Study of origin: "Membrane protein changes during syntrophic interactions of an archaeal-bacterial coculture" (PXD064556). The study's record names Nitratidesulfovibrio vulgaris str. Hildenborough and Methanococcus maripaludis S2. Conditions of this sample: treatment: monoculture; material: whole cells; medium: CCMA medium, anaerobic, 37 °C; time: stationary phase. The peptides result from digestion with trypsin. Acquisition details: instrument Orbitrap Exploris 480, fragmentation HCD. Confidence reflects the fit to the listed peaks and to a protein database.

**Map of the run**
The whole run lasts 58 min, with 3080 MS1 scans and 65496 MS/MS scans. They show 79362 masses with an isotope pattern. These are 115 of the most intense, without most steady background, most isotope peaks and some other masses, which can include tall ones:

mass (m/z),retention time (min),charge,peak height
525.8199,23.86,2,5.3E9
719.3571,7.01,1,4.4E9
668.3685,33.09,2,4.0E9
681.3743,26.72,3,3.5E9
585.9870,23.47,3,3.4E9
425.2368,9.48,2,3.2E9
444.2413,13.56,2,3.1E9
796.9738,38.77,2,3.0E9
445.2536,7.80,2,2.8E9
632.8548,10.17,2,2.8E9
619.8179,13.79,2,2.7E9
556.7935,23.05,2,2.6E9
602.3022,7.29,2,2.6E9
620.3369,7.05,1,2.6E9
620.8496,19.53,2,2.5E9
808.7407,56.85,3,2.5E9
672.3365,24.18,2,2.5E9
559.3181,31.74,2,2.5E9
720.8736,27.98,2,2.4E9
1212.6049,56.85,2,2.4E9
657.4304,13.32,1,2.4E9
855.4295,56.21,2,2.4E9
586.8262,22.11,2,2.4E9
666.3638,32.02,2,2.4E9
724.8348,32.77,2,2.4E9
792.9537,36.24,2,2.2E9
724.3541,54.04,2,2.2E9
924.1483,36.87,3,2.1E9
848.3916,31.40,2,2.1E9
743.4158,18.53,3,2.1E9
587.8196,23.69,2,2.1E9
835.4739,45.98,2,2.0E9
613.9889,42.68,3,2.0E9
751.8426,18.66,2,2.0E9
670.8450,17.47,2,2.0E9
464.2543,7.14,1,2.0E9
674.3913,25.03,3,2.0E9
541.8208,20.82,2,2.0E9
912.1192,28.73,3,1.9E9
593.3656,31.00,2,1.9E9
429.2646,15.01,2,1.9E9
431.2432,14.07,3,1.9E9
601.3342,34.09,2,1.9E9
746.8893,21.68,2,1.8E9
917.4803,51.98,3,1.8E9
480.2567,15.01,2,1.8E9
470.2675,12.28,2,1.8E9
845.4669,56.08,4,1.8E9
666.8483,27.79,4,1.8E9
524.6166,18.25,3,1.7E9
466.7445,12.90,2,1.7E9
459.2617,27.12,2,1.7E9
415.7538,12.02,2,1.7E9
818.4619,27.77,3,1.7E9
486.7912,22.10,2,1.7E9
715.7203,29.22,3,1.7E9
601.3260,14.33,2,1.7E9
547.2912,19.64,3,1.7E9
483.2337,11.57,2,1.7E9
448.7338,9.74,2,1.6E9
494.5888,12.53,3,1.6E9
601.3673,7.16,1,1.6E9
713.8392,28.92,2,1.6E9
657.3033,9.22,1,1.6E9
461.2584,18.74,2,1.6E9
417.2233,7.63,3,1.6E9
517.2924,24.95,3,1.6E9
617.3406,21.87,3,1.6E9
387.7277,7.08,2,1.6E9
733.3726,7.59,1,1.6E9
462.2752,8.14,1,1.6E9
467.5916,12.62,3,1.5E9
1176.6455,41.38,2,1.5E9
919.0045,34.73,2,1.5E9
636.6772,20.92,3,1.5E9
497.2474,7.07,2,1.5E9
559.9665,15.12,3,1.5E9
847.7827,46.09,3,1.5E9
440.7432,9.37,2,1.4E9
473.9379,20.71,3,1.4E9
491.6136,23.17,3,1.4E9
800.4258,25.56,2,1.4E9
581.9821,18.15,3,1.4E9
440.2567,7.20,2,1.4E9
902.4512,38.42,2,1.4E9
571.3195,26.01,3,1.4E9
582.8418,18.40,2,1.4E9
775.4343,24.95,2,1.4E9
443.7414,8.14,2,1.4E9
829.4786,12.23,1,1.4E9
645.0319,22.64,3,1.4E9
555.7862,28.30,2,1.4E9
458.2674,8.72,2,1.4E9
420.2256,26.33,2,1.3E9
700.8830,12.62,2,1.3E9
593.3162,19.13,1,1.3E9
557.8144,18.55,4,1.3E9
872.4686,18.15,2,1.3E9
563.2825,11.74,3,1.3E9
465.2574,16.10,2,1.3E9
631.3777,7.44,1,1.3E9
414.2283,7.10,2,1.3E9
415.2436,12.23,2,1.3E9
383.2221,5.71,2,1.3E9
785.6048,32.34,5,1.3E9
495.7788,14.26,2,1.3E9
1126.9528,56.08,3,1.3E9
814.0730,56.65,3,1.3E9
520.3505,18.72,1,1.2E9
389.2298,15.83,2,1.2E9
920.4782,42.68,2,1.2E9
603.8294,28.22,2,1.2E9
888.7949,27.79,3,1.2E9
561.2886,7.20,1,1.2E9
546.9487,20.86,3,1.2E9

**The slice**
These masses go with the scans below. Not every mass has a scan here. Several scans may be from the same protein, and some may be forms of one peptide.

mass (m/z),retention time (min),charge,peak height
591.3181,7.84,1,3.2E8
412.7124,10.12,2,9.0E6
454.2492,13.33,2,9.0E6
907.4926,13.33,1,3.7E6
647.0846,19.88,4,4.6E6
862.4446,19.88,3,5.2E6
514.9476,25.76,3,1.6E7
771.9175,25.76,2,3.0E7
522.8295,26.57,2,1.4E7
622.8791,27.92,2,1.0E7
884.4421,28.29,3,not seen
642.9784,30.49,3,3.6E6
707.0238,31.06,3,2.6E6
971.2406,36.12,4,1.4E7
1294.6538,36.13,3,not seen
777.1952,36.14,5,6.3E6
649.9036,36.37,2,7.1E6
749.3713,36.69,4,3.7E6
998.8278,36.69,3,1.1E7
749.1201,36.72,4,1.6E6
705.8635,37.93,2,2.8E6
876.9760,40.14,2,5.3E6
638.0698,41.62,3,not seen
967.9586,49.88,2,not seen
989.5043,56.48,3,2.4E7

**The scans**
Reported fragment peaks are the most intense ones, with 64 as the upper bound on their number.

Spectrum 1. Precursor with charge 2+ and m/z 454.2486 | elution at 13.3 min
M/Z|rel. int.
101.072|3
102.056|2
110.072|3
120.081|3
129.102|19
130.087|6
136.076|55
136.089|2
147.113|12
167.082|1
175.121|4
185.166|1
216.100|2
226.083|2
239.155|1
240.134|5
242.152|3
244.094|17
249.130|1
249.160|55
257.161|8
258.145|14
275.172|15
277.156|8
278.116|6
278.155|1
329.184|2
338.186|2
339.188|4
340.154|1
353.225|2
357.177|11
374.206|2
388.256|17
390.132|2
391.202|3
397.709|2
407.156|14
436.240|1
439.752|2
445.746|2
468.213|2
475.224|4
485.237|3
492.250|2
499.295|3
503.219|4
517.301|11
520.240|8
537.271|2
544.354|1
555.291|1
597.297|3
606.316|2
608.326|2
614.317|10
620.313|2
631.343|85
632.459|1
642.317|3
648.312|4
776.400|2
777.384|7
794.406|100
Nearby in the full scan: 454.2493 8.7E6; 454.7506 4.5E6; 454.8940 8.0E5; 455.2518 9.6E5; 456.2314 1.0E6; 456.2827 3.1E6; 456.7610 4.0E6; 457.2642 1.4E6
What each peak is: 147.113 -> y1 +K | 275.172 -> y2 +Q | 388.256 -> y3 +L | 517.301 -> y4 +E | 631.343 -> y5 +N | 794.406 -> y6 +Y | 397.709 -> y6 2+ | 277.156 -> b2 +IY | 391.202 -> b3 +N | 520.240 -> b4 +E | 129.102 -> y1-H2O | 130.087 -> y1-NH3 | 257.161 -> y2-H2O | 258.145 -> y2-NH3 | 499.295 -> y4-H2O | 614.317 -> y5-NH3 | 776.400 -> y6-H2O | 777.384 -> y6-NH3 | 503.219 -> b4-NH3 | 249.160 -> a2 | 492.250 -> a4 | 216.100 -> NE-CO internal | 226.083 -> NE-H2O internal | 242.152 -> LQ internal | 244.094 -> NE internal | 278.116 -> YN internal | 357.177 -> NEL internal | 407.156 -> YNE internal | 485.237 -> NELQ internal | 101.072 -> Imm-Q | 102.056 -> Imm-E | 136.076 -> Imm-Y
Peptide matches:
1) IYNELQK | 0.99
Protein: UDP-N-acetylglucosamine 3-dehydrogenase (MMP0352, Q6M0B9)

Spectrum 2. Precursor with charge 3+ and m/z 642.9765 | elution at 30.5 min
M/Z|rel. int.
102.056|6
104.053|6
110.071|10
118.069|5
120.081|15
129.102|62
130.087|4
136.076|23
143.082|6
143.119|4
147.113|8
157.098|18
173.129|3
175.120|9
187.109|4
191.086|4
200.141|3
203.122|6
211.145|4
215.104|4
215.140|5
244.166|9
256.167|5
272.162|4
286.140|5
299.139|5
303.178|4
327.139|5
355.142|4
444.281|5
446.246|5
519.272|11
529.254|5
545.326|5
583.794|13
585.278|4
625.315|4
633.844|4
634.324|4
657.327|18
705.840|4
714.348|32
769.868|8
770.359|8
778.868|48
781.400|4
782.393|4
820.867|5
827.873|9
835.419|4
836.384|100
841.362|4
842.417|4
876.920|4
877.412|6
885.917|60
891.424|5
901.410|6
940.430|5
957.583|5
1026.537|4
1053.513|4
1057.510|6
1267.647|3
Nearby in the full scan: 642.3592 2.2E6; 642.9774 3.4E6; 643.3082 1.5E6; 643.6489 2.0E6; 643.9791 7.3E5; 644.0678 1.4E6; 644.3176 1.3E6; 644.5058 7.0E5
What each peak is: 175.120 -> y1 +R | 519.272 -> y9 2+ | 583.794 -> y10 2+ +E | 657.327 -> y11 2+ +F | 714.348 -> y12 2+ +N | 778.868 -> y13 2+ +E | 836.384 -> y14 2+ +D | 885.917 -> y15 2+ +V | 157.098 -> b2 +GV | 256.167 -> b3 +V | 835.419 -> y7-NH3 | 705.840 -> y12-NH3 2+ | 769.868 -> y13-H2O 2+ | 770.359 -> y13-NH3 2+ | 827.873 -> y14-NH3 2+ | 877.412 -> y15-NH3 2+ | 129.102 -> a2 | 187.109 -> VD-CO internal | 215.104 -> VD internal | 102.056 -> Imm-E | 104.053 -> Imm-M | 120.081 -> Imm-F | 136.076 -> Imm-Y
Peptide matches:
1) GVVDENFENAYAMVGRR | 0.99
Protein: Thiamine pyrophosphate dependent enzyme related to acetolactate synthase (MMP0142, Q6M0X6)

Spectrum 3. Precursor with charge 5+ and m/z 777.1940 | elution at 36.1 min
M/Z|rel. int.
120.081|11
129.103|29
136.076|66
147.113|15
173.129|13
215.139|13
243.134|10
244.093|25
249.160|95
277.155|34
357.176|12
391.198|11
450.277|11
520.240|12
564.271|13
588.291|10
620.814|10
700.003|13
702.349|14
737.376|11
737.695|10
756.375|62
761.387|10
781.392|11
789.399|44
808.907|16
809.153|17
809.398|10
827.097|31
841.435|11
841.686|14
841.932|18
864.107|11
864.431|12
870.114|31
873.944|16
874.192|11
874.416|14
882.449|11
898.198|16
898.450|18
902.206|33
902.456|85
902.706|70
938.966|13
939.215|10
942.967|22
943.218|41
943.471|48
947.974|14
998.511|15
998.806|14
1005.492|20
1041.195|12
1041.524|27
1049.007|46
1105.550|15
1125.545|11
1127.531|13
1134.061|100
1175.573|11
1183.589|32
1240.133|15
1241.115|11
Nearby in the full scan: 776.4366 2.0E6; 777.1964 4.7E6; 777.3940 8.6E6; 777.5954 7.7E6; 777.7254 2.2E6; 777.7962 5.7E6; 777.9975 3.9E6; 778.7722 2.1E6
Compared with scan 1, the neutral mass is about 2974.45 Da heavier. Recurring here: that scan's b2, b3, b4 and y1.
What each peak is: 147.113 -> y1 +K | 450.277 -> y4 +FGV | 882.449 -> y15 2+ | 947.974 -> y16 2+ +M | 1005.492 -> y17 2+ +D | 1049.007 -> y18 2+ +S | 1105.550 -> y19 2+ +L | 737.376 -> y19 3+ | 1134.061 -> y20 2+ +G | 756.375 -> y20 3+ | 1183.589 -> y21 2+ +V | 789.399 -> y21 3+ | 1240.133 -> y22 2+ +L | 827.097 -> y22 3+ | 870.114 -> y23 3+ +E | 998.511 -> y27 3+ | 1041.195 -> y28 3+ +K | 277.155 -> b2 +IY | 391.198 -> b3 +N | 520.240 -> b4 +E | 761.387 -> b6 +LQ | 1175.573 -> b10 | 588.291 -> b10 2+ | 702.349 -> b12 2+ +VE | 129.103 -> y1-H2O | 873.944 -> y15-NH3 2+ | 938.966 -> y16-H2O 2+ | 1125.545 -> y20-NH3 2+ | 249.160 -> a2 | 215.139 -> EL-CO internal | 243.134 -> EL internal | 244.093 -> NE internal | 357.176 -> NEL internal | 120.081 -> Imm-F | 136.076 -> Imm-Y | 1041.524 -> y28 3+ 13C
Peptide matches:
1) IYNELQKDGNVELVGLSDMNKDRLNEVSEEFGVK | 0.90
Protein: UDP-N-acetylglucosamine 3-dehydrogenase (MMP0352, Q6M0B9)

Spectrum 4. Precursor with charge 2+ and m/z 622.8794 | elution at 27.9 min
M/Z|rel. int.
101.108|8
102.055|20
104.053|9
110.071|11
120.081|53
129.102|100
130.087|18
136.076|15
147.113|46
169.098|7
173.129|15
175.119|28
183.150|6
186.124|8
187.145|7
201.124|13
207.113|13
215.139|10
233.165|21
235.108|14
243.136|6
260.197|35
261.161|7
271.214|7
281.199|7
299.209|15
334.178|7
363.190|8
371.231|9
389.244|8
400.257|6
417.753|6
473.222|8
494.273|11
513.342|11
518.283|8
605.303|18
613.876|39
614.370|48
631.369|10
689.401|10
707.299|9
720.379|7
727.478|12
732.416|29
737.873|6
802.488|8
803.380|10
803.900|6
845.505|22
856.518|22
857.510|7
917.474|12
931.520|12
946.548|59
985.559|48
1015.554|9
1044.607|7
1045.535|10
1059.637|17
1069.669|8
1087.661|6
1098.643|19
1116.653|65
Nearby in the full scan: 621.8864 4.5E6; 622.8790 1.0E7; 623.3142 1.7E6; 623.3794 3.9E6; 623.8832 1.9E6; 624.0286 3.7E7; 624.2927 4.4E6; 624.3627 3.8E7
What each peak is: 147.113 -> y1 +K | 260.197 -> y2 +L | 389.244 -> y3 +E | 518.283 -> y4 +E | 631.369 -> y5 +L | 732.416 -> y6 +T | 845.505 -> y7 +L | 946.548 -> y8 +T | 1059.637 -> y9 +I | 1116.653 -> y10 +G | 186.124 -> b2 +KG | 299.209 -> b3 +I | 400.257 -> b4 +T | 513.342 -> b5 +L | 727.478 -> b7 +TL | 856.518 -> b8 +E | 985.559 -> b9 +E | 1098.643 -> b10 +L | 129.102 -> y1-H2O | 130.087 -> y1-NH3 | 371.231 -> y3-H2O | 169.098 -> b2-NH3 | 281.199 -> b3-H2O | 101.108 -> a1 | 271.214 -> a3 | 613.876 -> prec-H2O 2+ | 614.370 -> prec-NH3 2+ | 187.145 -> IT-CO internal | 215.139 -> IT internal | 243.136 -> LE internal | 102.055 -> Imm-E
Peptide matches:
1) KGITLTLEELK | 0.99
Protein: Bacterial seryl-tRNA synthetase related (MMP0816, Q6LZ13)

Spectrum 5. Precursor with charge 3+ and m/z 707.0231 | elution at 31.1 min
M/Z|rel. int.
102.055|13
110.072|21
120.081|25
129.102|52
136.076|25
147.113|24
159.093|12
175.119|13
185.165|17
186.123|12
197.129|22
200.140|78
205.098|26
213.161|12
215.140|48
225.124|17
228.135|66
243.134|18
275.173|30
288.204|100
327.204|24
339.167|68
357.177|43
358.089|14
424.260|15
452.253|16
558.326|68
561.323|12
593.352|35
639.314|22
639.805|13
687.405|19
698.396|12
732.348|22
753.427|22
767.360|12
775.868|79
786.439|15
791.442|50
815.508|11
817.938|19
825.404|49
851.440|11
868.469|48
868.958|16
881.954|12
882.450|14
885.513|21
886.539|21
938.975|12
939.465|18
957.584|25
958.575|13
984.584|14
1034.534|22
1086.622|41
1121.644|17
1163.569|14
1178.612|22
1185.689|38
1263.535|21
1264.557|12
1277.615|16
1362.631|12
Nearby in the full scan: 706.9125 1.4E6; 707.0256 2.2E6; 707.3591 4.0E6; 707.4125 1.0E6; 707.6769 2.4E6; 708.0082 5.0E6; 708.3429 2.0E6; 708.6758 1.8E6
What each peak is: 175.119 -> y1 +R | 288.204 -> y2 +I | 791.442 -> y6 | 1034.534 -> y8 +NE | 1163.569 -> y9 +E | 1277.615 -> y10 +N | 639.314 -> y10 2+ | 732.348 -> y11 2+ +W | 775.868 -> y12 2+ +S | 825.404 -> y13 2+ +V | 881.954 -> y14 2+ +L | 938.975 -> y15 2+ +N | 243.134 -> b2 +EL | 357.177 -> b3 +N | 767.360 -> y12-NH3 2+ | 225.124 -> b2-H2O | 339.167 -> b3-H2O | 452.253 -> b4-H2O | 939.465 -> b8-NH3 | 102.055 -> a1 | 215.140 -> a2 | 185.165 -> LV-CO internal | 200.140 -> LN-CO internal | 213.161 -> LV internal | 228.135 -> LN internal | 327.204 -> NLV internal | 136.076 -> Imm-Y | 159.093 -> Imm-W | 882.450 -> y14 2+ 13C
Peptide matches:
1) ELNLVSWNENEPKYDIR | 0.99
Protein: Bacterial seryl-tRNA synthetase related (MMP0816, Q6LZ13)

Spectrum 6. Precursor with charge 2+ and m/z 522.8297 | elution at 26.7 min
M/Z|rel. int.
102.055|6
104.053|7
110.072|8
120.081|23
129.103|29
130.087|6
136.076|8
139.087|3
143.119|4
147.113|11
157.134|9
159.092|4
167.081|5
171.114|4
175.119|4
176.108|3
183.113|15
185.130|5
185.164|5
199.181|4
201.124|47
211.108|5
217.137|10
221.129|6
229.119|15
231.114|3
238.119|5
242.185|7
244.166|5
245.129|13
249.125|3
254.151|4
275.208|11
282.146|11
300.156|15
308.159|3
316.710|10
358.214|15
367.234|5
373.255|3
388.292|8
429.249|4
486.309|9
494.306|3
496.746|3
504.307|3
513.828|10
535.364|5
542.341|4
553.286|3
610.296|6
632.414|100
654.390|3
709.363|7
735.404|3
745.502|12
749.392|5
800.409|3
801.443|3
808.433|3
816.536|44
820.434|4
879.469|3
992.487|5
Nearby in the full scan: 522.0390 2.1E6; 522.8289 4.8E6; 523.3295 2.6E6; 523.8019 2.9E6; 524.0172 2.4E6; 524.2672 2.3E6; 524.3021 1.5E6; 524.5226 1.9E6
What each peak is: 147.113 -> y1 +K | 275.208 -> y2 +K | 388.292 -> y3 +I | 535.364 -> y4 +F | 632.414 -> y5 +P | 316.710 -> y5 2+ | 745.502 -> y6 +L | 373.255 -> y6 2+ | 816.536 -> y7 +A | 229.119 -> b2 +EV | 300.156 -> b3 +A | 129.103 -> y1-H2O | 130.087 -> y1-NH3 | 211.108 -> b2-H2O | 282.146 -> b3-H2O | 102.055 -> a1 | 201.124 -> a2 | 143.119 -> VA-CO internal | 157.134 -> AL-CO internal | 171.114 -> VA internal | 185.130 -> AL internal | 242.185 -> IK internal | 245.129 -> PF internal | 358.214 -> LPF internal | 429.249 -> ALPF internal | 486.309 -> PFIK internal | 120.081 -> Imm-F
Peptide matches:
1) EVALPFIKK | 0.99
Protein: UDP-N-acetylglucosamine 3-dehydrogenase (MMP0352, Q6M0B9)

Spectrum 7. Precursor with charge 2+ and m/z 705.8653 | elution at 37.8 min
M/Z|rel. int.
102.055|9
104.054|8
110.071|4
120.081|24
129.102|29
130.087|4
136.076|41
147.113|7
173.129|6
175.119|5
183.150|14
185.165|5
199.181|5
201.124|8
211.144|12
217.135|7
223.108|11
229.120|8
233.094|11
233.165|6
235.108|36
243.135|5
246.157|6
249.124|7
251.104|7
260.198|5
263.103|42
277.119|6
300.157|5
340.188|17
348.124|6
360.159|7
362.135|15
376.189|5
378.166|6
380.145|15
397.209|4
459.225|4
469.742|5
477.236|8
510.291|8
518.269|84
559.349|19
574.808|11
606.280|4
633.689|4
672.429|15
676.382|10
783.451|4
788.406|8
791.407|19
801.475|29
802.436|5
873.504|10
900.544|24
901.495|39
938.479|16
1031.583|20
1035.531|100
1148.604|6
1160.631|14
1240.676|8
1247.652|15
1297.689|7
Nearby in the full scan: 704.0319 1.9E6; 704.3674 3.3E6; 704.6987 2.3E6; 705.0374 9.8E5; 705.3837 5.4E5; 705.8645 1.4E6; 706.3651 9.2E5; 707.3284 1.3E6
What each peak is: 147.113 -> y1 +K | 260.198 -> y2 +L | 559.349 -> y5 +GEI | 672.429 -> y6 +I | 801.475 -> y7 +E | 900.544 -> y8 +V | 1031.583 -> y9 +M | 1160.631 -> y10 +E | 1247.652 -> y11 +S | 251.104 -> b2 +YS | 380.145 -> b3 +E | 129.102 -> y1-H2O | 130.087 -> y1-NH3 | 783.451 -> y7-H2O | 233.094 -> b2-H2O | 362.135 -> b3-H2O | 223.108 -> a2 | 300.157 -> EIG internal | 348.124 -> SEM internal | 360.159 -> EMV internal | 102.055 -> Imm-E | 104.054 -> Imm-M | 136.076 -> Imm-Y
Peptide matches:
1) YSEMVEIGEILK | 0.99
Protein: Thiamine pyrophosphate dependent enzyme related to acetolactate synthase (MMP0142, Q6M0X6)

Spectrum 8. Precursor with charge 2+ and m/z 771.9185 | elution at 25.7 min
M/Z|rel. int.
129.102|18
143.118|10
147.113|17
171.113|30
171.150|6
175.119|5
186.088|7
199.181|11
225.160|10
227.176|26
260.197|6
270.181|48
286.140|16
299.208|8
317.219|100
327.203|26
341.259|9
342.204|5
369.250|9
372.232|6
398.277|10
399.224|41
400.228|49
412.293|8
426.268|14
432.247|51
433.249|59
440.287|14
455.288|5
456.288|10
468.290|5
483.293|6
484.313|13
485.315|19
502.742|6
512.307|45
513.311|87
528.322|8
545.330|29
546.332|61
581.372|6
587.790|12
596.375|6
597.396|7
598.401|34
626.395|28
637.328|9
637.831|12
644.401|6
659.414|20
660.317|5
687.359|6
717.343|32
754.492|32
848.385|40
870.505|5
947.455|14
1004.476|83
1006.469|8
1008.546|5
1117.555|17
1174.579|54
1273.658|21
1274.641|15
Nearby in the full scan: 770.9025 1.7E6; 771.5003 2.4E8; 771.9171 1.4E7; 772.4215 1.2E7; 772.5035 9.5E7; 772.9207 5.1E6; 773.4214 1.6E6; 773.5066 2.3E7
What each peak is: 175.119 -> y1 +R | 660.317 -> y5 | 717.343 -> y6 +G | 848.385 -> y7 +M | 947.455 -> y8 +V | 1004.476 -> y9 +G | 502.742 -> y9 2+ | 1117.555 -> y10 +I | 1174.579 -> y11 +G | 587.790 -> y11 2+ | 1273.658 -> y12 +V | 637.328 -> y12 2+ | 171.113 -> b2 +VA | 270.181 -> b3 +V | 369.250 -> b4 +V | 426.268 -> b5 +G | 596.375 -> b7 +IG | 143.118 -> a2 | 398.277 -> a5 | 327.203 -> AVVG internal | 637.831 -> y12 2+ 13C
Peptide matches:
1) VAVVGIGVMGYNHAR | 0.99
Protein: UDP-N-acetylglucosamine 3-dehydrogenase (MMP0352, Q6M0B9)

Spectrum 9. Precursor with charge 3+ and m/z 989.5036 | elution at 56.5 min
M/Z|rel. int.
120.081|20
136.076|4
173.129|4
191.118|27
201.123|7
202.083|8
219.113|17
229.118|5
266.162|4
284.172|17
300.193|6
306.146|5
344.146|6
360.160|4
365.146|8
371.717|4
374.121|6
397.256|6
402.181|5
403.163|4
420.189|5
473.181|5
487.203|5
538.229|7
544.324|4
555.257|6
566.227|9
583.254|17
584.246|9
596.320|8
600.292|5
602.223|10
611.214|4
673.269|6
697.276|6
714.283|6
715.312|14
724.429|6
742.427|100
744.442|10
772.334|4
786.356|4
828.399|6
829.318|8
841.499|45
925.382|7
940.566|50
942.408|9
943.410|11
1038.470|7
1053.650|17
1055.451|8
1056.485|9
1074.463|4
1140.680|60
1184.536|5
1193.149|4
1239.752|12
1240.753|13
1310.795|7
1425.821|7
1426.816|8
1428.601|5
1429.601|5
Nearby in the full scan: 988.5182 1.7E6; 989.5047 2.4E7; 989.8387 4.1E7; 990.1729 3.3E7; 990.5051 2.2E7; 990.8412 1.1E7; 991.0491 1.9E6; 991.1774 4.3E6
What each peak is: 284.172 -> y2 +HK | 397.256 -> y3 +L | 544.324 -> y4 +F | 742.427 -> y6 +PT | 371.717 -> y6 2+ | 841.499 -> y7 +V | 940.566 -> y8 +V | 1053.650 -> y9 +I | 1140.680 -> y10 +S | 1239.752 -> y11 +V | 1310.795 -> y12 +A | 1425.821 -> y13 +D | 219.113 -> b2 +AF | 306.146 -> b3 +S | 420.189 -> b4 +N | 583.254 -> b5 +Y | 829.318 -> b7 +MD | 942.408 -> b8 +L | 1184.536 -> b10 +LE | 1428.601 -> b12 +ED | 266.162 -> y2-H2O | 402.181 -> b4-H2O | 403.163 -> b4-NH3 | 566.227 -> b5-NH3 | 925.382 -> b8-NH3 | 1038.470 -> b9-NH3 | 191.118 -> a2 | 555.257 -> a5 | 173.129 -> SI-CO internal | 201.123 -> SI internal | 202.083 -> SN internal | 229.118 -> DL internal | 300.193 -> VSI internal | 344.146 -> DLD internal | 360.160 -> MDL internal | 365.146 -> SNY internal | 374.121 -> EED internal | 487.203 -> LEED internal | 596.320 -> PTFLH internal | 120.081 -> Imm-F | 136.076 -> Imm-Y | 1240.753 -> y11 13C | 1426.816 -> y13 13C | 1429.601 -> b12 13C
Peptide matches:
1) AFSNYMDLLEEDLDAVSIVVPTFLHK | 0.99
Protein: UDP-N-acetylglucosamine 3-dehydrogenase (MMP0352, Q6M0B9)

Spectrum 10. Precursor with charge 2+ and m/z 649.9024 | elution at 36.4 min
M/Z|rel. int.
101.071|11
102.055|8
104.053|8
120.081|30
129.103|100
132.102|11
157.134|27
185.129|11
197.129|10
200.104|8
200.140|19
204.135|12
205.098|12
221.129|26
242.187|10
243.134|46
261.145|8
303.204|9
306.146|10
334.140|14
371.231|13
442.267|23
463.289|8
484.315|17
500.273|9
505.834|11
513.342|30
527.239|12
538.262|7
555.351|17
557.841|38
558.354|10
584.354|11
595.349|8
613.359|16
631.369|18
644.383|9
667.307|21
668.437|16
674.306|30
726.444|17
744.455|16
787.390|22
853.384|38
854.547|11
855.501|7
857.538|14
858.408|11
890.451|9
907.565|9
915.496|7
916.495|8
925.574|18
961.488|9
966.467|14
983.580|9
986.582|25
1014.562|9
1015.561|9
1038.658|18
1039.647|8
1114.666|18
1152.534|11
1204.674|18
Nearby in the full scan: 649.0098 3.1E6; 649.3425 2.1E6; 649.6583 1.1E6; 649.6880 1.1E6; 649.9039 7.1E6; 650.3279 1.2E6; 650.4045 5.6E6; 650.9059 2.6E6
What each peak is: 132.102 -> y1 +L | 261.145 -> y2 +E | 631.369 -> y5 +KEI | 744.455 -> y6 +L | 857.538 -> y7 +I | 986.582 -> y8 +E | 1114.666 -> y9 +K | 557.841 -> y9 2+ | 185.129 -> b2 +AL | 442.267 -> b4 +KE | 555.351 -> b5 +I | 668.437 -> b6 +L | 925.574 -> b8 +KE | 463.289 -> b8 2+ | 1038.658 -> b9 +I | 584.354 -> b10 2+ +E | 243.134 -> y2-H2O | 613.359 -> y5-H2O | 726.444 -> y6-H2O | 907.565 -> b8-H2O | 157.134 -> a2 | 371.231 -> LKE internal | 484.315 -> LKEI internal | 500.273 -> KEIE internal | 102.055 -> Imm-E
Peptide matches:
1) ALKEILKEIEL | 0.99
Protein: Bacterial seryl-tRNA synthetase related (MMP0816, Q6LZ13)
Further peaks fit a co-eluting peptide: FGELWEESFR/2 at m/z 650.31, with 205.098 -> b2 | 334.140 -> b3 | 538.262 -> y4 | 667.307 -> y5 | 853.384 -> y6 | 966.467 -> y7 | 1152.534 -> y9

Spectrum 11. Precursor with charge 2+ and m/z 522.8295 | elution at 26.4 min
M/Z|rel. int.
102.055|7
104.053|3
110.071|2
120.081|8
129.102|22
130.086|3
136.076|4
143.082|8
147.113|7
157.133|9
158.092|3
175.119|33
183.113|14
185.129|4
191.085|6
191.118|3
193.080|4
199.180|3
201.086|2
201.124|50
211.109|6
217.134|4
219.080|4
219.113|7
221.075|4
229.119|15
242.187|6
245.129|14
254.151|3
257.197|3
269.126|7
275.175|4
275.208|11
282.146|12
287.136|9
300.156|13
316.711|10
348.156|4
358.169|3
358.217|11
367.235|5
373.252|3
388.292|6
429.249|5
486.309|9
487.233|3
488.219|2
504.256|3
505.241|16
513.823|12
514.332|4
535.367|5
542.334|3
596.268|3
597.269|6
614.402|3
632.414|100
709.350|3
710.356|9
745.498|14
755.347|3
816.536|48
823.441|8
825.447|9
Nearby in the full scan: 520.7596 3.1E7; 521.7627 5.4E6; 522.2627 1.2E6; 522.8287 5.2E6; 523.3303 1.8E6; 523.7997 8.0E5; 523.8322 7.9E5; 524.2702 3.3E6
The same precursor as scan 6 and at about the same time. The peaks in common include that scan's y1, y2, y3, y5, y5 2+, y6, y6 2+ and y7.
What each peak is: 147.113 -> y1 +K | 275.208 -> y2 +K | 388.292 -> y3 +I | 632.414 -> y5 +PF | 316.711 -> y5 2+ | 745.498 -> y6 +L | 373.252 -> y6 2+ | 816.536 -> y7 +A | 229.119 -> b2 +EV | 300.156 -> b3 +A | 129.102 -> y1-H2O | 130.086 -> y1-NH3 | 257.197 -> y2-H2O | 211.109 -> b2-H2O | 282.146 -> b3-H2O | 102.055 -> a1 | 201.124 -> a2 | 513.823 -> prec-H2O 2+ | 157.133 -> AL-CO internal | 185.129 -> AL internal | 217.134 -> PF-CO internal | 242.187 -> IK internal | 245.129 -> PF internal | 429.249 -> ALPF internal | 486.309 -> PFIK internal | 120.081 -> Imm-F
Peptide matches:
1) EVALPFIKK | 0.99
Protein: UDP-N-acetylglucosamine 3-dehydrogenase (MMP0352, Q6M0B9)

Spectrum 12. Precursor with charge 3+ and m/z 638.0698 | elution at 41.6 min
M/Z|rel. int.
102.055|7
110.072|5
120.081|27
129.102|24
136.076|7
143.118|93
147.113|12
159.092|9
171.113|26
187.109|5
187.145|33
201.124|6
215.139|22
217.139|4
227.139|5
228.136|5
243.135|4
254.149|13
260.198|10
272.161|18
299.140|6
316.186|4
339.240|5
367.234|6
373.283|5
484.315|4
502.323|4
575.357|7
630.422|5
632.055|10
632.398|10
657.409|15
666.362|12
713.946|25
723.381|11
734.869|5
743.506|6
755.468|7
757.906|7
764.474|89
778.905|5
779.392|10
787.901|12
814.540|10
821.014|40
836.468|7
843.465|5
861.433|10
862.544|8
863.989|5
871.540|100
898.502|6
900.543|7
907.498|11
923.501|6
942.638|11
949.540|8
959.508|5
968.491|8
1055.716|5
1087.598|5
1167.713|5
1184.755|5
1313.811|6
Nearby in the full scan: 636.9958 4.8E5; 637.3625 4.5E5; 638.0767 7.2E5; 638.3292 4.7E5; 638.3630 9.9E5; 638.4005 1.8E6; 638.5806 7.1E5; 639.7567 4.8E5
What each peak is: 147.113 -> y1 +K | 260.198 -> y2 +L | 373.283 -> y3 +I | 187.145 -> y3 2+ | 502.323 -> y4 +E | 630.422 -> y5 +K | 743.506 -> y6 +L | 814.540 -> y7 +A | 942.638 -> y8 +K | 1055.716 -> y9 +L | 1184.755 -> y10 +E | 1313.811 -> y11 +E | 657.409 -> y11 2+ | 713.946 -> y12 2+ +L | 764.474 -> y13 2+ +T | 821.014 -> y14 2+ +L | 871.540 -> y15 2+ +T | 171.113 -> b2 +GI | 272.161 -> b3 +T | 129.102 -> y1-H2O | 484.315 -> y4-H2O | 755.468 -> y13-H2O 2+ | 862.544 -> y15-H2O 2+ | 254.149 -> b3-H2O | 367.234 -> b4-H2O | 143.118 -> a2 | 632.055 -> prec-H2O 3+ | 632.398 -> prec-NH3 3+ | 215.139 -> IT internal | 243.135 -> LE internal | 316.186 -> TLT internal | 102.055 -> Imm-E
Peptide matches:
1) GITLTLEELKALKEILK | 0.90
Protein: Bacterial seryl-tRNA synthetase related (MMP0816, Q6LZ13)

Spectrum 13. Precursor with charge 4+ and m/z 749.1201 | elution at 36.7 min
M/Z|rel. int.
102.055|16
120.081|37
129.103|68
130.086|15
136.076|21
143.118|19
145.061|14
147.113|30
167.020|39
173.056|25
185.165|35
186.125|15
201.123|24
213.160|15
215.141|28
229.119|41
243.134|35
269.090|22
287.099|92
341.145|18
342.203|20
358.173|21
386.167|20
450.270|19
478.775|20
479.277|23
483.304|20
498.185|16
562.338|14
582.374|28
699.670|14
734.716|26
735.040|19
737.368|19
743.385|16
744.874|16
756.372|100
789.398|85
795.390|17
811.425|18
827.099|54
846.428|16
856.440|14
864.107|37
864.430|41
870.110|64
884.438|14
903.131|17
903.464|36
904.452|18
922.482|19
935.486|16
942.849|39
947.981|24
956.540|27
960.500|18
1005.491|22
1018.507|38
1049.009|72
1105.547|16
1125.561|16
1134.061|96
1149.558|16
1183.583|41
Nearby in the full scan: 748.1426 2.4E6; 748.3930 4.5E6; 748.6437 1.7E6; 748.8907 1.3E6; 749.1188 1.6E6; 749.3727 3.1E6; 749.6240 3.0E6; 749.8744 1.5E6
Relative to scan 3, the neutral mass is about 888.48 Da lighter. Recurring here: scan 3's y19 2+, y19 3+, y20 2+, y20 3+, y21 2+, y21 3+, y22 3+ and y23 3+.
What each peak is: 147.113 -> y1 +K | 450.270 -> y4 +FGV | 795.390 -> y7 +SEE | 947.981 -> y16 2+ | 1005.491 -> y17 2+ +D | 1049.009 -> y18 2+ +S | 699.670 -> y18 3+ | 1105.547 -> y19 2+ +L | 737.368 -> y19 3+ | 1134.061 -> y20 2+ +G | 756.372 -> y20 3+ | 1183.583 -> y21 2+ +V | 789.398 -> y21 3+ | 827.099 -> y22 3+ +L | 870.110 -> y23 3+ +E | 903.131 -> y24 3+ +V | 173.056 -> b2 +DG | 287.099 -> b3 +N | 386.167 -> b4 +V | 129.103 -> y1-H2O | 130.086 -> y1-NH3 | 1125.561 -> y20-NH3 2+ | 269.090 -> b3-H2O | 498.185 -> b5-NH3 | 145.061 -> a2 | 358.173 -> a4 | 744.874 -> prec-NH3 4+ | 185.165 -> LV-CO internal | 201.123 -> LS internal | 213.160 -> LV internal | 215.141 -> EL-CO internal | 229.119 -> VE internal | 243.134 -> EL internal | 342.203 -> VEL internal | 102.055 -> Imm-E | 120.081 -> Imm-F | 903.464 -> y24 3+ 13C
Peptide matches:
1) DGNVELVGLSDMNKDRLNEVSEEFGVK | 0.99
Protein: UDP-N-acetylglucosamine 3-dehydrogenase (MMP0352, Q6M0B9)

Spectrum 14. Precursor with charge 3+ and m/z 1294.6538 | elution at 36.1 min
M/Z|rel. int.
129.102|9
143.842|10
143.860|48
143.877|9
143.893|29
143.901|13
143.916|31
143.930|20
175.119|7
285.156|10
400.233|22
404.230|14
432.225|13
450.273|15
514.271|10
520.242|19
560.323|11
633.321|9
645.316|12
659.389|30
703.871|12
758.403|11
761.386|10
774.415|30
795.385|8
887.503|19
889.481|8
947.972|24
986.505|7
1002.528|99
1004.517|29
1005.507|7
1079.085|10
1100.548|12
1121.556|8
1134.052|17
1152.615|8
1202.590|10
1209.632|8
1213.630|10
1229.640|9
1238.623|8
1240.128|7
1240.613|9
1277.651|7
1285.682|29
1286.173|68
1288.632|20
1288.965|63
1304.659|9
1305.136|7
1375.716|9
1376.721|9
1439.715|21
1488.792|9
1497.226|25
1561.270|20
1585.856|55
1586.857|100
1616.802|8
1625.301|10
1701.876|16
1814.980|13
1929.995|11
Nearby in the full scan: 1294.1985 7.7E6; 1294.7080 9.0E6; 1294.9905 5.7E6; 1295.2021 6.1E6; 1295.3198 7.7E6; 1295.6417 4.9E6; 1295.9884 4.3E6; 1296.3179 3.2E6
The same neutral mass as scan 3, at another charge and at about the same time. The peaks in common include that scan's b4, b6, y4, y16 2+, y20 2+ and y22 2+.
What each peak is: 450.273 -> y4 | 795.385 -> y7 +SEE | 703.871 -> y12 2+ | 947.972 -> y16 2+ | 1134.052 -> y20 2+ | 1240.128 -> y22 2+ +LV | 1304.659 -> y23 2+ +E | 1439.715 -> y26 2+ +GNV | 1497.226 -> y27 2+ +D | 1561.270 -> y28 2+ +K | 1625.301 -> y29 2+ +Q | 520.242 -> b4 | 633.321 -> b5 +L | 761.386 -> b6 +Q | 889.481 -> b7 +K | 1004.517 -> b8 +D | 1238.623 -> b22 2+ | 129.102 -> y1-H2O | 1005.507 -> y9-H2O | 1616.802 -> y29-NH3 2+ | 986.505 -> b8-H2O | 1288.632 -> prec-H2O 3+ | 1288.965 -> prec-NH3 3+
Peptide matches:
1) IYNELQKDGNVELVGLSDMNKDRLNEVSEEFGVK | 0.90
Protein: UDP-N-acetylglucosamine 3-dehydrogenase (MMP0352, Q6M0B9)
Further peaks fit a co-eluting peptide: IGNFKVDLDPIFKNEVIMNPQR/2 at m/z 1294.20, with 175.119 -> y1 | 285.156 -> b3 | 400.233 -> y3 | 432.225 -> b4 | 514.271 -> y4 | 560.323 -> b5 | 645.316 -> y5 | 659.389 -> b6 | 758.403 -> y6 | 774.415 -> b7 | 887.503 -> b8 | 1002.528 -> b9 | 1100.548 -> y9 | 1375.716 -> y11 | 1585.856 -> y13

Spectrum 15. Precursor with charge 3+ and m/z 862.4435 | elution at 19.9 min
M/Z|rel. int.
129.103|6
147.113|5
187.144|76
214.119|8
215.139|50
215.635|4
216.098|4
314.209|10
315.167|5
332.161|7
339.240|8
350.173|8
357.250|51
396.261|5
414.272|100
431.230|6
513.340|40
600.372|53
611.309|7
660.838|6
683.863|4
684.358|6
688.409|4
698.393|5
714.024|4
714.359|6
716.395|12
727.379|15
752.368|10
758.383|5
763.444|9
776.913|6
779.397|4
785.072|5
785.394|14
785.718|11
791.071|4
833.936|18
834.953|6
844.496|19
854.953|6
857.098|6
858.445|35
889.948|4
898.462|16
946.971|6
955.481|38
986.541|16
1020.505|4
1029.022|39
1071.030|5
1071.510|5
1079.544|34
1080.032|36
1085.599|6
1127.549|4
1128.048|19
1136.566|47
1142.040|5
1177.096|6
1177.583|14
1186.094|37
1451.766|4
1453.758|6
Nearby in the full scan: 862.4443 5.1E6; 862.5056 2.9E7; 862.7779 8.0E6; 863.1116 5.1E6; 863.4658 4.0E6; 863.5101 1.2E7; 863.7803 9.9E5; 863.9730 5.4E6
What each peak is: 858.445 -> y8 | 986.541 -> y9 +K | 1085.599 -> y10 +V | 683.863 -> y13 2+ +SGH | 1453.758 -> y14 +S | 727.379 -> y14 2+ | 776.913 -> y15 2+ +V | 833.936 -> y16 2+ +N | 898.462 -> y17 2+ +E | 955.481 -> y18 2+ +N | 1029.022 -> y19 2+ +F | 1079.544 -> y20 2+ +T | 1136.566 -> y21 2+ +N | 1186.094 -> y22 2+ +V | 791.071 -> y22 3+ | 215.139 -> b2 +TI | 314.209 -> b3 +V | 889.948 -> y17-NH3 2+ | 946.971 -> y18-NH3 2+ | 1020.505 -> y19-NH3 2+ | 1071.030 -> y20-NH3 2+ | 1127.549 -> y21-H2O 2+ | 1128.048 -> y21-NH3 2+ | 1177.096 -> y22-H2O 2+ | 1177.583 -> y22-NH3 2+ | 187.144 -> a2 | 214.119 -> VN internal | 216.098 -> NT internal | 315.167 -> VNT internal
Peptide matches:
1) TIVNTFNENVSSGHVKPSGQNLSR | 0.99
Protein: Thiamine pyrophosphate dependent enzyme related to acetolactate synthase (MMP0142, Q6M0X6)

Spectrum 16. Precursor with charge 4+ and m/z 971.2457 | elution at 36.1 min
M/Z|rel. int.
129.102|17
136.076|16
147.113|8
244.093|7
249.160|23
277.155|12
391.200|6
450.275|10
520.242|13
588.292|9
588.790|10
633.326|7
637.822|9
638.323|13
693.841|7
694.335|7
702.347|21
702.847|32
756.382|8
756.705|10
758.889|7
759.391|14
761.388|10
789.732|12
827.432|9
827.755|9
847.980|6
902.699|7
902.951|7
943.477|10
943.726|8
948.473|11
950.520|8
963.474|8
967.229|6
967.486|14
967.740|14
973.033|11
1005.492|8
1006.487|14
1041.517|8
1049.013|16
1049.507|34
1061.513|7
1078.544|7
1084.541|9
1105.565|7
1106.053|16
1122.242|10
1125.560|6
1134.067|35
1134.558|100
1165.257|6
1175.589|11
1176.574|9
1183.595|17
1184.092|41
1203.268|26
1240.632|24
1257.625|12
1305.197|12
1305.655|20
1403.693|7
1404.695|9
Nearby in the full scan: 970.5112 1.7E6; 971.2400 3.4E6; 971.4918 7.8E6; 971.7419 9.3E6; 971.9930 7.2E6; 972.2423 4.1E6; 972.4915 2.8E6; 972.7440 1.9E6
Same neutral mass as scan 14, in a different charge state and at about the same time. The peaks in common include that scan's b4, b5, b6, y4 and y20 2+.
What each peak is: 147.113 -> y1 +K | 450.275 -> y4 +FGV | 1005.492 -> y17 2+ | 1049.013 -> y18 2+ +S | 1105.565 -> y19 2+ +L | 1134.067 -> y20 2+ +G | 756.382 -> y20 3+ | 1183.595 -> y21 2+ +V | 277.155 -> b2 +IY | 391.200 -> b3 +N | 520.242 -> b4 +E | 633.326 -> b5 +L | 761.388 -> b6 +Q | 1061.513 -> b9 +KDG | 1175.589 -> b10 +N | 588.292 -> b10 2+ | 637.822 -> b11 2+ +V | 1403.693 -> b12 +E | 702.347 -> b12 2+ | 758.889 -> b13 2+ +L | 129.102 -> y1-H2O | 1006.487 -> y9-NH3 | 1125.560 -> y20-NH3 2+ | 1257.625 -> b11-NH3 | 693.841 -> b12-NH3 2+ | 249.160 -> a2 | 136.076 -> Imm-Y | 588.790 -> b10 2+ 13C | 638.323 -> b11 2+ 13C | 702.847 -> b12 2+ 13C | 1049.507 -> y18 2+ 13C | 1184.092 -> y21 2+ 13C | 1404.695 -> b12 13C
Peptide matches:
1) IYNELQKDGNVELVGLSDMNKDRLNEVSEEFGVK | 0.90
Protein: UDP-N-acetylglucosamine 3-dehydrogenase (MMP0352, Q6M0B9)

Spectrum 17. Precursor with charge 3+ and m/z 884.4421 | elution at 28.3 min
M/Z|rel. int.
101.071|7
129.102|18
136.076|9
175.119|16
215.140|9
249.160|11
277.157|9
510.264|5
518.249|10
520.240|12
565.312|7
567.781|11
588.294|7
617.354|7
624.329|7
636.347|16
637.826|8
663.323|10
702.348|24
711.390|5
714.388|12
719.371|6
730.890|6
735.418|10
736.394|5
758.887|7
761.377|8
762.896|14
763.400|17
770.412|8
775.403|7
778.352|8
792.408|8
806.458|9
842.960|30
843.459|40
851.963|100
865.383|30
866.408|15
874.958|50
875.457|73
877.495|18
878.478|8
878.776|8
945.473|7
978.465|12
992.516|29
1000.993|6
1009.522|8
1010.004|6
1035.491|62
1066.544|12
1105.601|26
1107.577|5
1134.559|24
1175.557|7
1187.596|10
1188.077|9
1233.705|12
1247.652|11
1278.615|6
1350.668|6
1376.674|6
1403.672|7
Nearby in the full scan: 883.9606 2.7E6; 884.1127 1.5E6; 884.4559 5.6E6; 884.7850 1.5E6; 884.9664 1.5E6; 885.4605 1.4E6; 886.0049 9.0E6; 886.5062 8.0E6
What each peak is: 175.119 -> y1 +R | 663.323 -> y5 | 778.352 -> y6 +D | 865.383 -> y7 +S | 978.465 -> y8 +L | 1035.491 -> y9 +G | 518.249 -> y9 2+ | 1134.559 -> y10 +V | 567.781 -> y10 2+ | 1247.652 -> y11 +L | 624.329 -> y11 2+ | 1376.674 -> y12 +E | 945.473 -> y17 2+ | 1009.522 -> y18 2+ +Q | 1187.596 -> y21 2+ +NEL | 277.157 -> b2 +IY | 520.240 -> b4 +NE | 761.377 -> b6 +LQ | 1175.557 -> b10 | 588.294 -> b10 2+ | 637.826 -> b11 2+ +V | 1403.672 -> b12 +E | 702.348 -> b12 2+ | 758.887 -> b13 2+ +L | 1000.993 -> y18-NH3 2+ | 249.160 -> a2 | 101.071 -> Imm-Q | 136.076 -> Imm-Y
Peptide matches:
1) IYNELQKDGNVELVGLSDMNKDR as its M+1 isotope | 0.98
Protein: UDP-N-acetylglucosamine 3-dehydrogenase (MMP0352, Q6M0B9)

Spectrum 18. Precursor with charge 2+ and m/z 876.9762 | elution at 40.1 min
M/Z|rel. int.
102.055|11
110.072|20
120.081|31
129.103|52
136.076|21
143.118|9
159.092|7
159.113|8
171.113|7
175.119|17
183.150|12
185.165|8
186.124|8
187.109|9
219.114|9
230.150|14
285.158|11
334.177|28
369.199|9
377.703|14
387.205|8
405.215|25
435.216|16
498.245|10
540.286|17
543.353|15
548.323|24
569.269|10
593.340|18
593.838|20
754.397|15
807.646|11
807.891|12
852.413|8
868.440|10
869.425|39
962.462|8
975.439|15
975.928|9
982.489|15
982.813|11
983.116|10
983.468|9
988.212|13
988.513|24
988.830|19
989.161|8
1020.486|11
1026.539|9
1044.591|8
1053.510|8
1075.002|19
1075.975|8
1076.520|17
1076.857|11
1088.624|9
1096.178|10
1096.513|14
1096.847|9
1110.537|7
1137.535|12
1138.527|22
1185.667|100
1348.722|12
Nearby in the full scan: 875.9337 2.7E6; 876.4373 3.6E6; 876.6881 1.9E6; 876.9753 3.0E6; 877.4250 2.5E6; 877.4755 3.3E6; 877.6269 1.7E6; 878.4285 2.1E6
What each peak is: 175.119 -> y1 +R | 548.323 -> y4 +PIY | 1088.624 -> y9 | 1185.667 -> y10 +P | 593.340 -> y10 2+ | 1348.722 -> y11 +Y | 187.109 -> b2 +SV | 334.177 -> b3 +F | 405.215 -> b4 +A | 387.205 -> b4-H2O | 159.113 -> a2 | 102.055 -> Imm-E | 120.081 -> Imm-F | 136.076 -> Imm-Y | 593.838 -> y10 2+ 13C
Peptide matches:
1) SVFAYPGEQILPIYR | 0.99
Protein: Thiamine pyrophosphate dependent enzyme related to acetolactate synthase (MMP0142, Q6M0X6)
Further peaks fit a co-eluting peptide: QPGEDYKTVHPPLEEMDFVEDYARDLVEPLNGAKEGHR/5 at m/z 877.03, with 369.199 -> y3 | 498.245 -> y4 | 754.397 -> y7 | 868.440 -> y8

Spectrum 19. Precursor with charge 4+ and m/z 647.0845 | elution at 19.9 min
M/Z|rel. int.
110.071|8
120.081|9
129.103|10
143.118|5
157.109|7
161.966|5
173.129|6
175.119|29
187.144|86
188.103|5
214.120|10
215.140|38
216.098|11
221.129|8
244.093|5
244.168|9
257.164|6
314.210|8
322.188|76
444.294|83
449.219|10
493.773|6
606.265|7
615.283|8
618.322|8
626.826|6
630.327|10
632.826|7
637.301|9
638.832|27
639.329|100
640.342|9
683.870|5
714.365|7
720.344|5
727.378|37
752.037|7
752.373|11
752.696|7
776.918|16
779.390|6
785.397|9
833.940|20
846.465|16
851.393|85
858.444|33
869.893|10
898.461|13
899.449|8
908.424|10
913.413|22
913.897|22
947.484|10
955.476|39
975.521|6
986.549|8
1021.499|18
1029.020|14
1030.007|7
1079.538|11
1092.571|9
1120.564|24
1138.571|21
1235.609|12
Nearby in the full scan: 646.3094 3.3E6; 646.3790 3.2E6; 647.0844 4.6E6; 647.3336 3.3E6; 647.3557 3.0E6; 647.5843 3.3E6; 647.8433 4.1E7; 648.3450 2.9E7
The same neutral mass as scan 15, in a different charge state and at about the same time. Recurring here: scan 15's y13 2+, y14 2+, y15 2+, y16 2+, y17 2+, y18 2+, y19 2+ and y20 2+.
What each peak is: 175.119 -> y1 +R | 858.444 -> y8 | 986.549 -> y9 +K | 493.773 -> y9 2+ | 640.342 -> y12 2+ +GHV | 683.870 -> y13 2+ +S | 727.378 -> y14 2+ +S | 776.918 -> y15 2+ +V | 833.940 -> y16 2+ +N | 898.461 -> y17 2+ +E | 955.476 -> y18 2+ +N | 1029.020 -> y19 2+ +F | 1079.538 -> y20 2+ +T | 215.140 -> b2 +TI | 314.210 -> b3 +V | 157.109 -> y1-H2O | 947.484 -> b18-H2O 2+ | 187.144 -> a2 | 110.071 -> Imm-H | 120.081 -> Imm-F
Peptide matches:
1) TIVNTFNENVSSGHVKPSGQNLSR | 0.99
Protein: Thiamine pyrophosphate dependent enzyme related to acetolactate synthase (MMP0142, Q6M0X6)

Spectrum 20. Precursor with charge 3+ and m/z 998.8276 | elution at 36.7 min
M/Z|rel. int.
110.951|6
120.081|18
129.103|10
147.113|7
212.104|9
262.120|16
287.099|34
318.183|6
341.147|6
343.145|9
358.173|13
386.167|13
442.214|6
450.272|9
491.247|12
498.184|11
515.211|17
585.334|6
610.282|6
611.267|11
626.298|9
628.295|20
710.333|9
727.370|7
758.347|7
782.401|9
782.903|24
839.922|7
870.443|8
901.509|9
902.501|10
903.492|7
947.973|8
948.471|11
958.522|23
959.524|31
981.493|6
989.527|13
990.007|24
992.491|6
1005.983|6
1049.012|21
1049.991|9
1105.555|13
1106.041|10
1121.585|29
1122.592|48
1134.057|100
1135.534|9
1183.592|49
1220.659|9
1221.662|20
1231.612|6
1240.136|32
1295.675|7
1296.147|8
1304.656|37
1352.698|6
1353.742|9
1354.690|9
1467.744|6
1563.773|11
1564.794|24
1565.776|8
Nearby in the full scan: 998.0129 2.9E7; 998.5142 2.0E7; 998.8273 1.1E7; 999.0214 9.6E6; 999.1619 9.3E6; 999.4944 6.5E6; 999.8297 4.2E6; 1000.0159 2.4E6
What each peak is: 147.113 -> y1 +K | 450.272 -> y4 +FGV | 947.973 -> y16 2+ | 1049.012 -> y18 2+ +SD | 1105.555 -> y19 2+ +L | 1134.057 -> y20 2+ +G | 1183.592 -> y21 2+ +V | 1240.136 -> y22 2+ +L | 1304.656 -> y23 2+ +E | 287.099 -> b3 +DGN | 386.167 -> b4 +V | 515.211 -> b5 +E | 628.295 -> b6 +L | 727.370 -> b7 +V | 129.103 -> y1-H2O | 1231.612 -> y22-NH3 2+ | 1296.147 -> y23-NH3 2+ | 498.184 -> b5-NH3 | 610.282 -> b6-H2O | 611.267 -> b6-NH3 | 710.333 -> b7-NH3 | 358.173 -> a4 | 992.491 -> prec-H2O 3+ | 120.081 -> Imm-F | 948.471 -> y16 2+ 13C
Peptide matches:
1) DGNVELVGLSDMNKDRLNEVSEEFGVK as its M+1 isotope | 0.90
Protein: UDP-N-acetylglucosamine 3-dehydrogenase (MMP0352, Q6M0B9)

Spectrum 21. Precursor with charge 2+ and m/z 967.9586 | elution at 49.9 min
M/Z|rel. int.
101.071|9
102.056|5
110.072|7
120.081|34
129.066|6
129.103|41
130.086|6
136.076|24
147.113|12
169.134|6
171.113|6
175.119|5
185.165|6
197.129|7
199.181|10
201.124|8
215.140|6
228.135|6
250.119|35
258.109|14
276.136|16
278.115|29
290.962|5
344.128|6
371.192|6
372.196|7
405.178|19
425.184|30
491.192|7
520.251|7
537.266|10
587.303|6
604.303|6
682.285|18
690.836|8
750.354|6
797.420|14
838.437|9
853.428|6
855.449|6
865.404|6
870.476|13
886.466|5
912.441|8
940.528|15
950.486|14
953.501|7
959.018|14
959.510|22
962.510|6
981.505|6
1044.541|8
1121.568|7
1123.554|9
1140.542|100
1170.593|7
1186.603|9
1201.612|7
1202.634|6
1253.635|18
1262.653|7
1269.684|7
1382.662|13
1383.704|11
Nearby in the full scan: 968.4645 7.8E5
What each peak is: 147.113 -> y1 +K | 537.266 -> y4 +NFE | 797.420 -> y6 +FL | 912.441 -> y7 +D | 1140.542 -> y9 +PM | 1253.635 -> y10 +I | 1382.662 -> y11 +E | 278.115 -> b2 +NY | 425.184 -> b3 +F | 682.285 -> b5 +QE | 129.103 -> y1-H2O | 130.086 -> y1-NH3 | 250.119 -> a2 | 228.135 -> LN internal | 258.109 -> QE internal | 276.136 -> FQ internal | 344.128 -> PMD internal | 371.192 -> QEI internal | 405.178 -> FQE internal | 101.071 -> Imm-Q | 102.056 -> Imm-E | 120.081 -> Imm-F | 136.076 -> Imm-Y
Peptide matches:
1) NYFQEIPMDFLNFEK | 0.99
Protein: Thiamine pyrophosphate dependent enzyme related to acetolactate synthase (MMP0142, Q6M0X6)

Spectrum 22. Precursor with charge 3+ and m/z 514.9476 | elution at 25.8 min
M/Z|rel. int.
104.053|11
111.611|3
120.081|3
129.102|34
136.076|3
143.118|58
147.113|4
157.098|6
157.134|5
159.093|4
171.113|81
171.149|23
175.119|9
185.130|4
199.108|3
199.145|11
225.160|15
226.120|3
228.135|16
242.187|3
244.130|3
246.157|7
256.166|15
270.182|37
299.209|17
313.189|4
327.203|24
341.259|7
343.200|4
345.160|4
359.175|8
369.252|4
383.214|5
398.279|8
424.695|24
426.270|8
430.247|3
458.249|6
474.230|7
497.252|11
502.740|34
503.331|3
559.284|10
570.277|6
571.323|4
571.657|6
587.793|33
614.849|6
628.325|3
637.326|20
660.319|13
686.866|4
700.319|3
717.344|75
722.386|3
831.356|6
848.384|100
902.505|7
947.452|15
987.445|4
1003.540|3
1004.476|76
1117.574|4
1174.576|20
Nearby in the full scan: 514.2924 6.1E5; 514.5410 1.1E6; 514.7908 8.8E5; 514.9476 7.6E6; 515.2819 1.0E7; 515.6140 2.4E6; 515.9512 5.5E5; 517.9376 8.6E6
Same neutral mass as scan 8, at another charge and at about the same time. Recurring here: scan 8's y6, y7, y8, y9, y9 2+, y11, y11 2+ and y12 2+.
What each peak is: 175.119 -> y1 +R | 246.157 -> y2 +A | 383.214 -> y3 +H | 497.252 -> y4 +N | 660.319 -> y5 +Y | 717.344 -> y6 +G | 359.175 -> y6 2+ | 848.384 -> y7 +M | 424.695 -> y7 2+ | 947.452 -> y8 +V | 474.230 -> y8 2+ | 1004.476 -> y9 +G | 502.740 -> y9 2+ | 559.284 -> y10 2+ +I | 1174.576 -> y11 +G | 587.793 -> y11 2+ | 637.326 -> y12 2+ +V | 686.866 -> y13 2+ +V | 722.386 -> y14 2+ +A | 171.113 -> b2 +VA | 270.182 -> b3 +V | 369.252 -> b4 +V | 426.270 -> b5 +G | 700.319 -> y6-NH3 | 831.356 -> y7-NH3 | 987.445 -> y9-NH3 | 143.118 -> a2 | 242.187 -> a3 | 398.279 -> a5 | 129.102 -> VG-CO internal | 157.098 -> VG internal | 171.149 -> VV-CO internal | 199.145 -> VV internal | 228.135 -> GIG internal | 256.166 -> VVG internal | 327.203 -> AVVG internal | 345.160 -> GVMG internal | 104.053 -> Imm-M | 136.076 -> Imm-Y
Peptide matches:
1) VAVVGIGVMGYNHAR | 0.99
Protein: UDP-N-acetylglucosamine 3-dehydrogenase (MMP0352, Q6M0B9)

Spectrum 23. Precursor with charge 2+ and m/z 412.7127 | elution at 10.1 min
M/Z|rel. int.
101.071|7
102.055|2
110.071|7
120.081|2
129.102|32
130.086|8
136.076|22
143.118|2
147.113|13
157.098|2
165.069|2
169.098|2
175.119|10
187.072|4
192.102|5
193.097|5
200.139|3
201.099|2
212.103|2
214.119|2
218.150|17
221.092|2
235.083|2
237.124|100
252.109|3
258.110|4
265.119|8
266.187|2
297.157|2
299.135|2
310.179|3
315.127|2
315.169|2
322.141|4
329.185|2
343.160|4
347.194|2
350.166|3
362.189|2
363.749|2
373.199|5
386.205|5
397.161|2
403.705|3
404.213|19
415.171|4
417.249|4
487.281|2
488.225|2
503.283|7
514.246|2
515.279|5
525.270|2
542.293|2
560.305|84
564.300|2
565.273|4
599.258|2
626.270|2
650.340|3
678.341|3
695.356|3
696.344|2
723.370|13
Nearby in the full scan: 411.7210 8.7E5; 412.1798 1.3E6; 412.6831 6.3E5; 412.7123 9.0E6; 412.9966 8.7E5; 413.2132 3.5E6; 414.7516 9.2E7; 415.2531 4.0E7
What each peak is: 147.113 -> y1 +K | 218.150 -> y2 +A | 347.194 -> y3 +E | 404.213 -> y4 +G | 503.283 -> y5 +V | 560.305 -> y6 +G | 723.370 -> y7 +Y | 362.189 -> y7 2+ | 265.119 -> b2 +TY | 322.141 -> b3 +G | 129.102 -> y1-H2O | 130.086 -> y1-NH3 | 200.139 -> y2-H2O | 329.185 -> y3-H2O | 386.205 -> y4-H2O | 542.293 -> y6-H2O | 237.124 -> a2 | 403.705 -> prec-H2O 2+ | 157.098 -> GV internal | 187.072 -> GE internal | 193.097 -> YG-CO internal | 214.119 -> GVG internal | 221.092 -> YG internal | 258.110 -> GEA internal | 343.160 -> GVGE internal | 102.055 -> Imm-E | 136.076 -> Imm-Y
Peptide matches:
1) TYGVGEAK | 0.99
Protein: ABC transporter:ATPase subunit (MMP0635, Q6LZJ2)

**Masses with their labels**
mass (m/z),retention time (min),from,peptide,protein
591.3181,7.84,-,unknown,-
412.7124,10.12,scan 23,TYGVGEAK,ABC transporter:ATPase subunit (Q6LZJ2)
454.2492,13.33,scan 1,IYNELQK,MMP0352
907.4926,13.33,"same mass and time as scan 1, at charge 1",IYNELQK,MMP0352
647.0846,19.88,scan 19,TIVNTFNENVSSGHVKPSGQNLSR,Thiamine pyrophosphate dependent enzyme related to acetolactate synthase (Q6M0X6)
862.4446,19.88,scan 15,TIVNTFNENVSSGHVKPSGQNLSR,Thiamine pyrophosphate dependent enzyme related to acetolactate synthase (Q6M0X6)
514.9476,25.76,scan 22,VAVVGIGVMGYNHAR,MMP0352
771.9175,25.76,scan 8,VAVVGIGVMGYNHAR,MMP0352
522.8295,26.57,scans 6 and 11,EVALPFIKK,MMP0352
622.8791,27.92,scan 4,KGITLTLEELK,Bacterial seryl-tRNA synthetase related (Q6LZ13)
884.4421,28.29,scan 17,IYNELQKDGNVELVGLSDMNKDR as its M+1 isotope,MMP0352
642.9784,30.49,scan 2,GVVDENFENAYAMVGRR,Thiamine pyrophosphate dependent enzyme related to acetolactate synthase (Q6M0X6)
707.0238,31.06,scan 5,ELNLVSWNENEPKYDIR,Bacterial seryl-tRNA synthetase related (Q6LZ13)
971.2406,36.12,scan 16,IYNELQKDGNVELVGLSDMNKDRLNEVSEEFGVK,MMP0352
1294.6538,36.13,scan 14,IYNELQKDGNVELVGLSDMNKDRLNEVSEEFGVK,MMP0352
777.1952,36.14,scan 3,IYNELQKDGNVELVGLSDMNKDRLNEVSEEFGVK,MMP0352
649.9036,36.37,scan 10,ALKEILKEIEL,Bacterial seryl-tRNA synthetase related (Q6LZ13)
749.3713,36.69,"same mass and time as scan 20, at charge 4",DGNVELVGLSDMNKDRLNEVSEEFGVK as its M+1 isotope,MMP0352
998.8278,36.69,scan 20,DGNVELVGLSDMNKDRLNEVSEEFGVK as its M+1 isotope,MMP0352
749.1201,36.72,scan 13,DGNVELVGLSDMNKDRLNEVSEEFGVK,MMP0352
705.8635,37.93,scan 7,YSEMVEIGEILK,Thiamine pyrophosphate dependent enzyme related to acetolactate synthase (Q6M0X6)
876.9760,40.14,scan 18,SVFAYPGEQILPIYR,Thiamine pyrophosphate dependent enzyme related to acetolactate synthase (Q6M0X6)
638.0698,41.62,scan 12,GITLTLEELKALKEILK,Bacterial seryl-tRNA synthetase related (Q6LZ13)
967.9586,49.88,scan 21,NYFQEIPMDFLNFEK,Thiamine pyrophosphate dependent enzyme related to acetolactate synthase (Q6M0X6)
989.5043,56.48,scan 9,AFSNYMDLLEEDLDAVSIVVPTFLHK,MMP0352

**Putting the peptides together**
- Scans 1, 3, 6, 8, 9, 11, 13, 14, 16, 17, 20 and 22: 7 peptides of UDP-N-acetylglucosamine 3-dehydrogenase (MMP0352, Q6M0B9). These scans cover residues 4-87 of its 311 residues.
- Scans 2, 7, 15, 18, 19 and 21: 5 peptides of Thiamine pyrophosphate dependent enzyme related to acetolactate synthase (MMP0142, Q6M0X6). These scans cover residues 18-32, 108-122, 206-217, 231-247 and 301-324 of its 501 residues.
- Scans 4, 5, 10 and 12: 4 peptides of Bacterial seryl-tRNA synthetase related (MMP0816, Q6LZ13). These scans cover residues 25-41 and 52-73 of its 73 residues.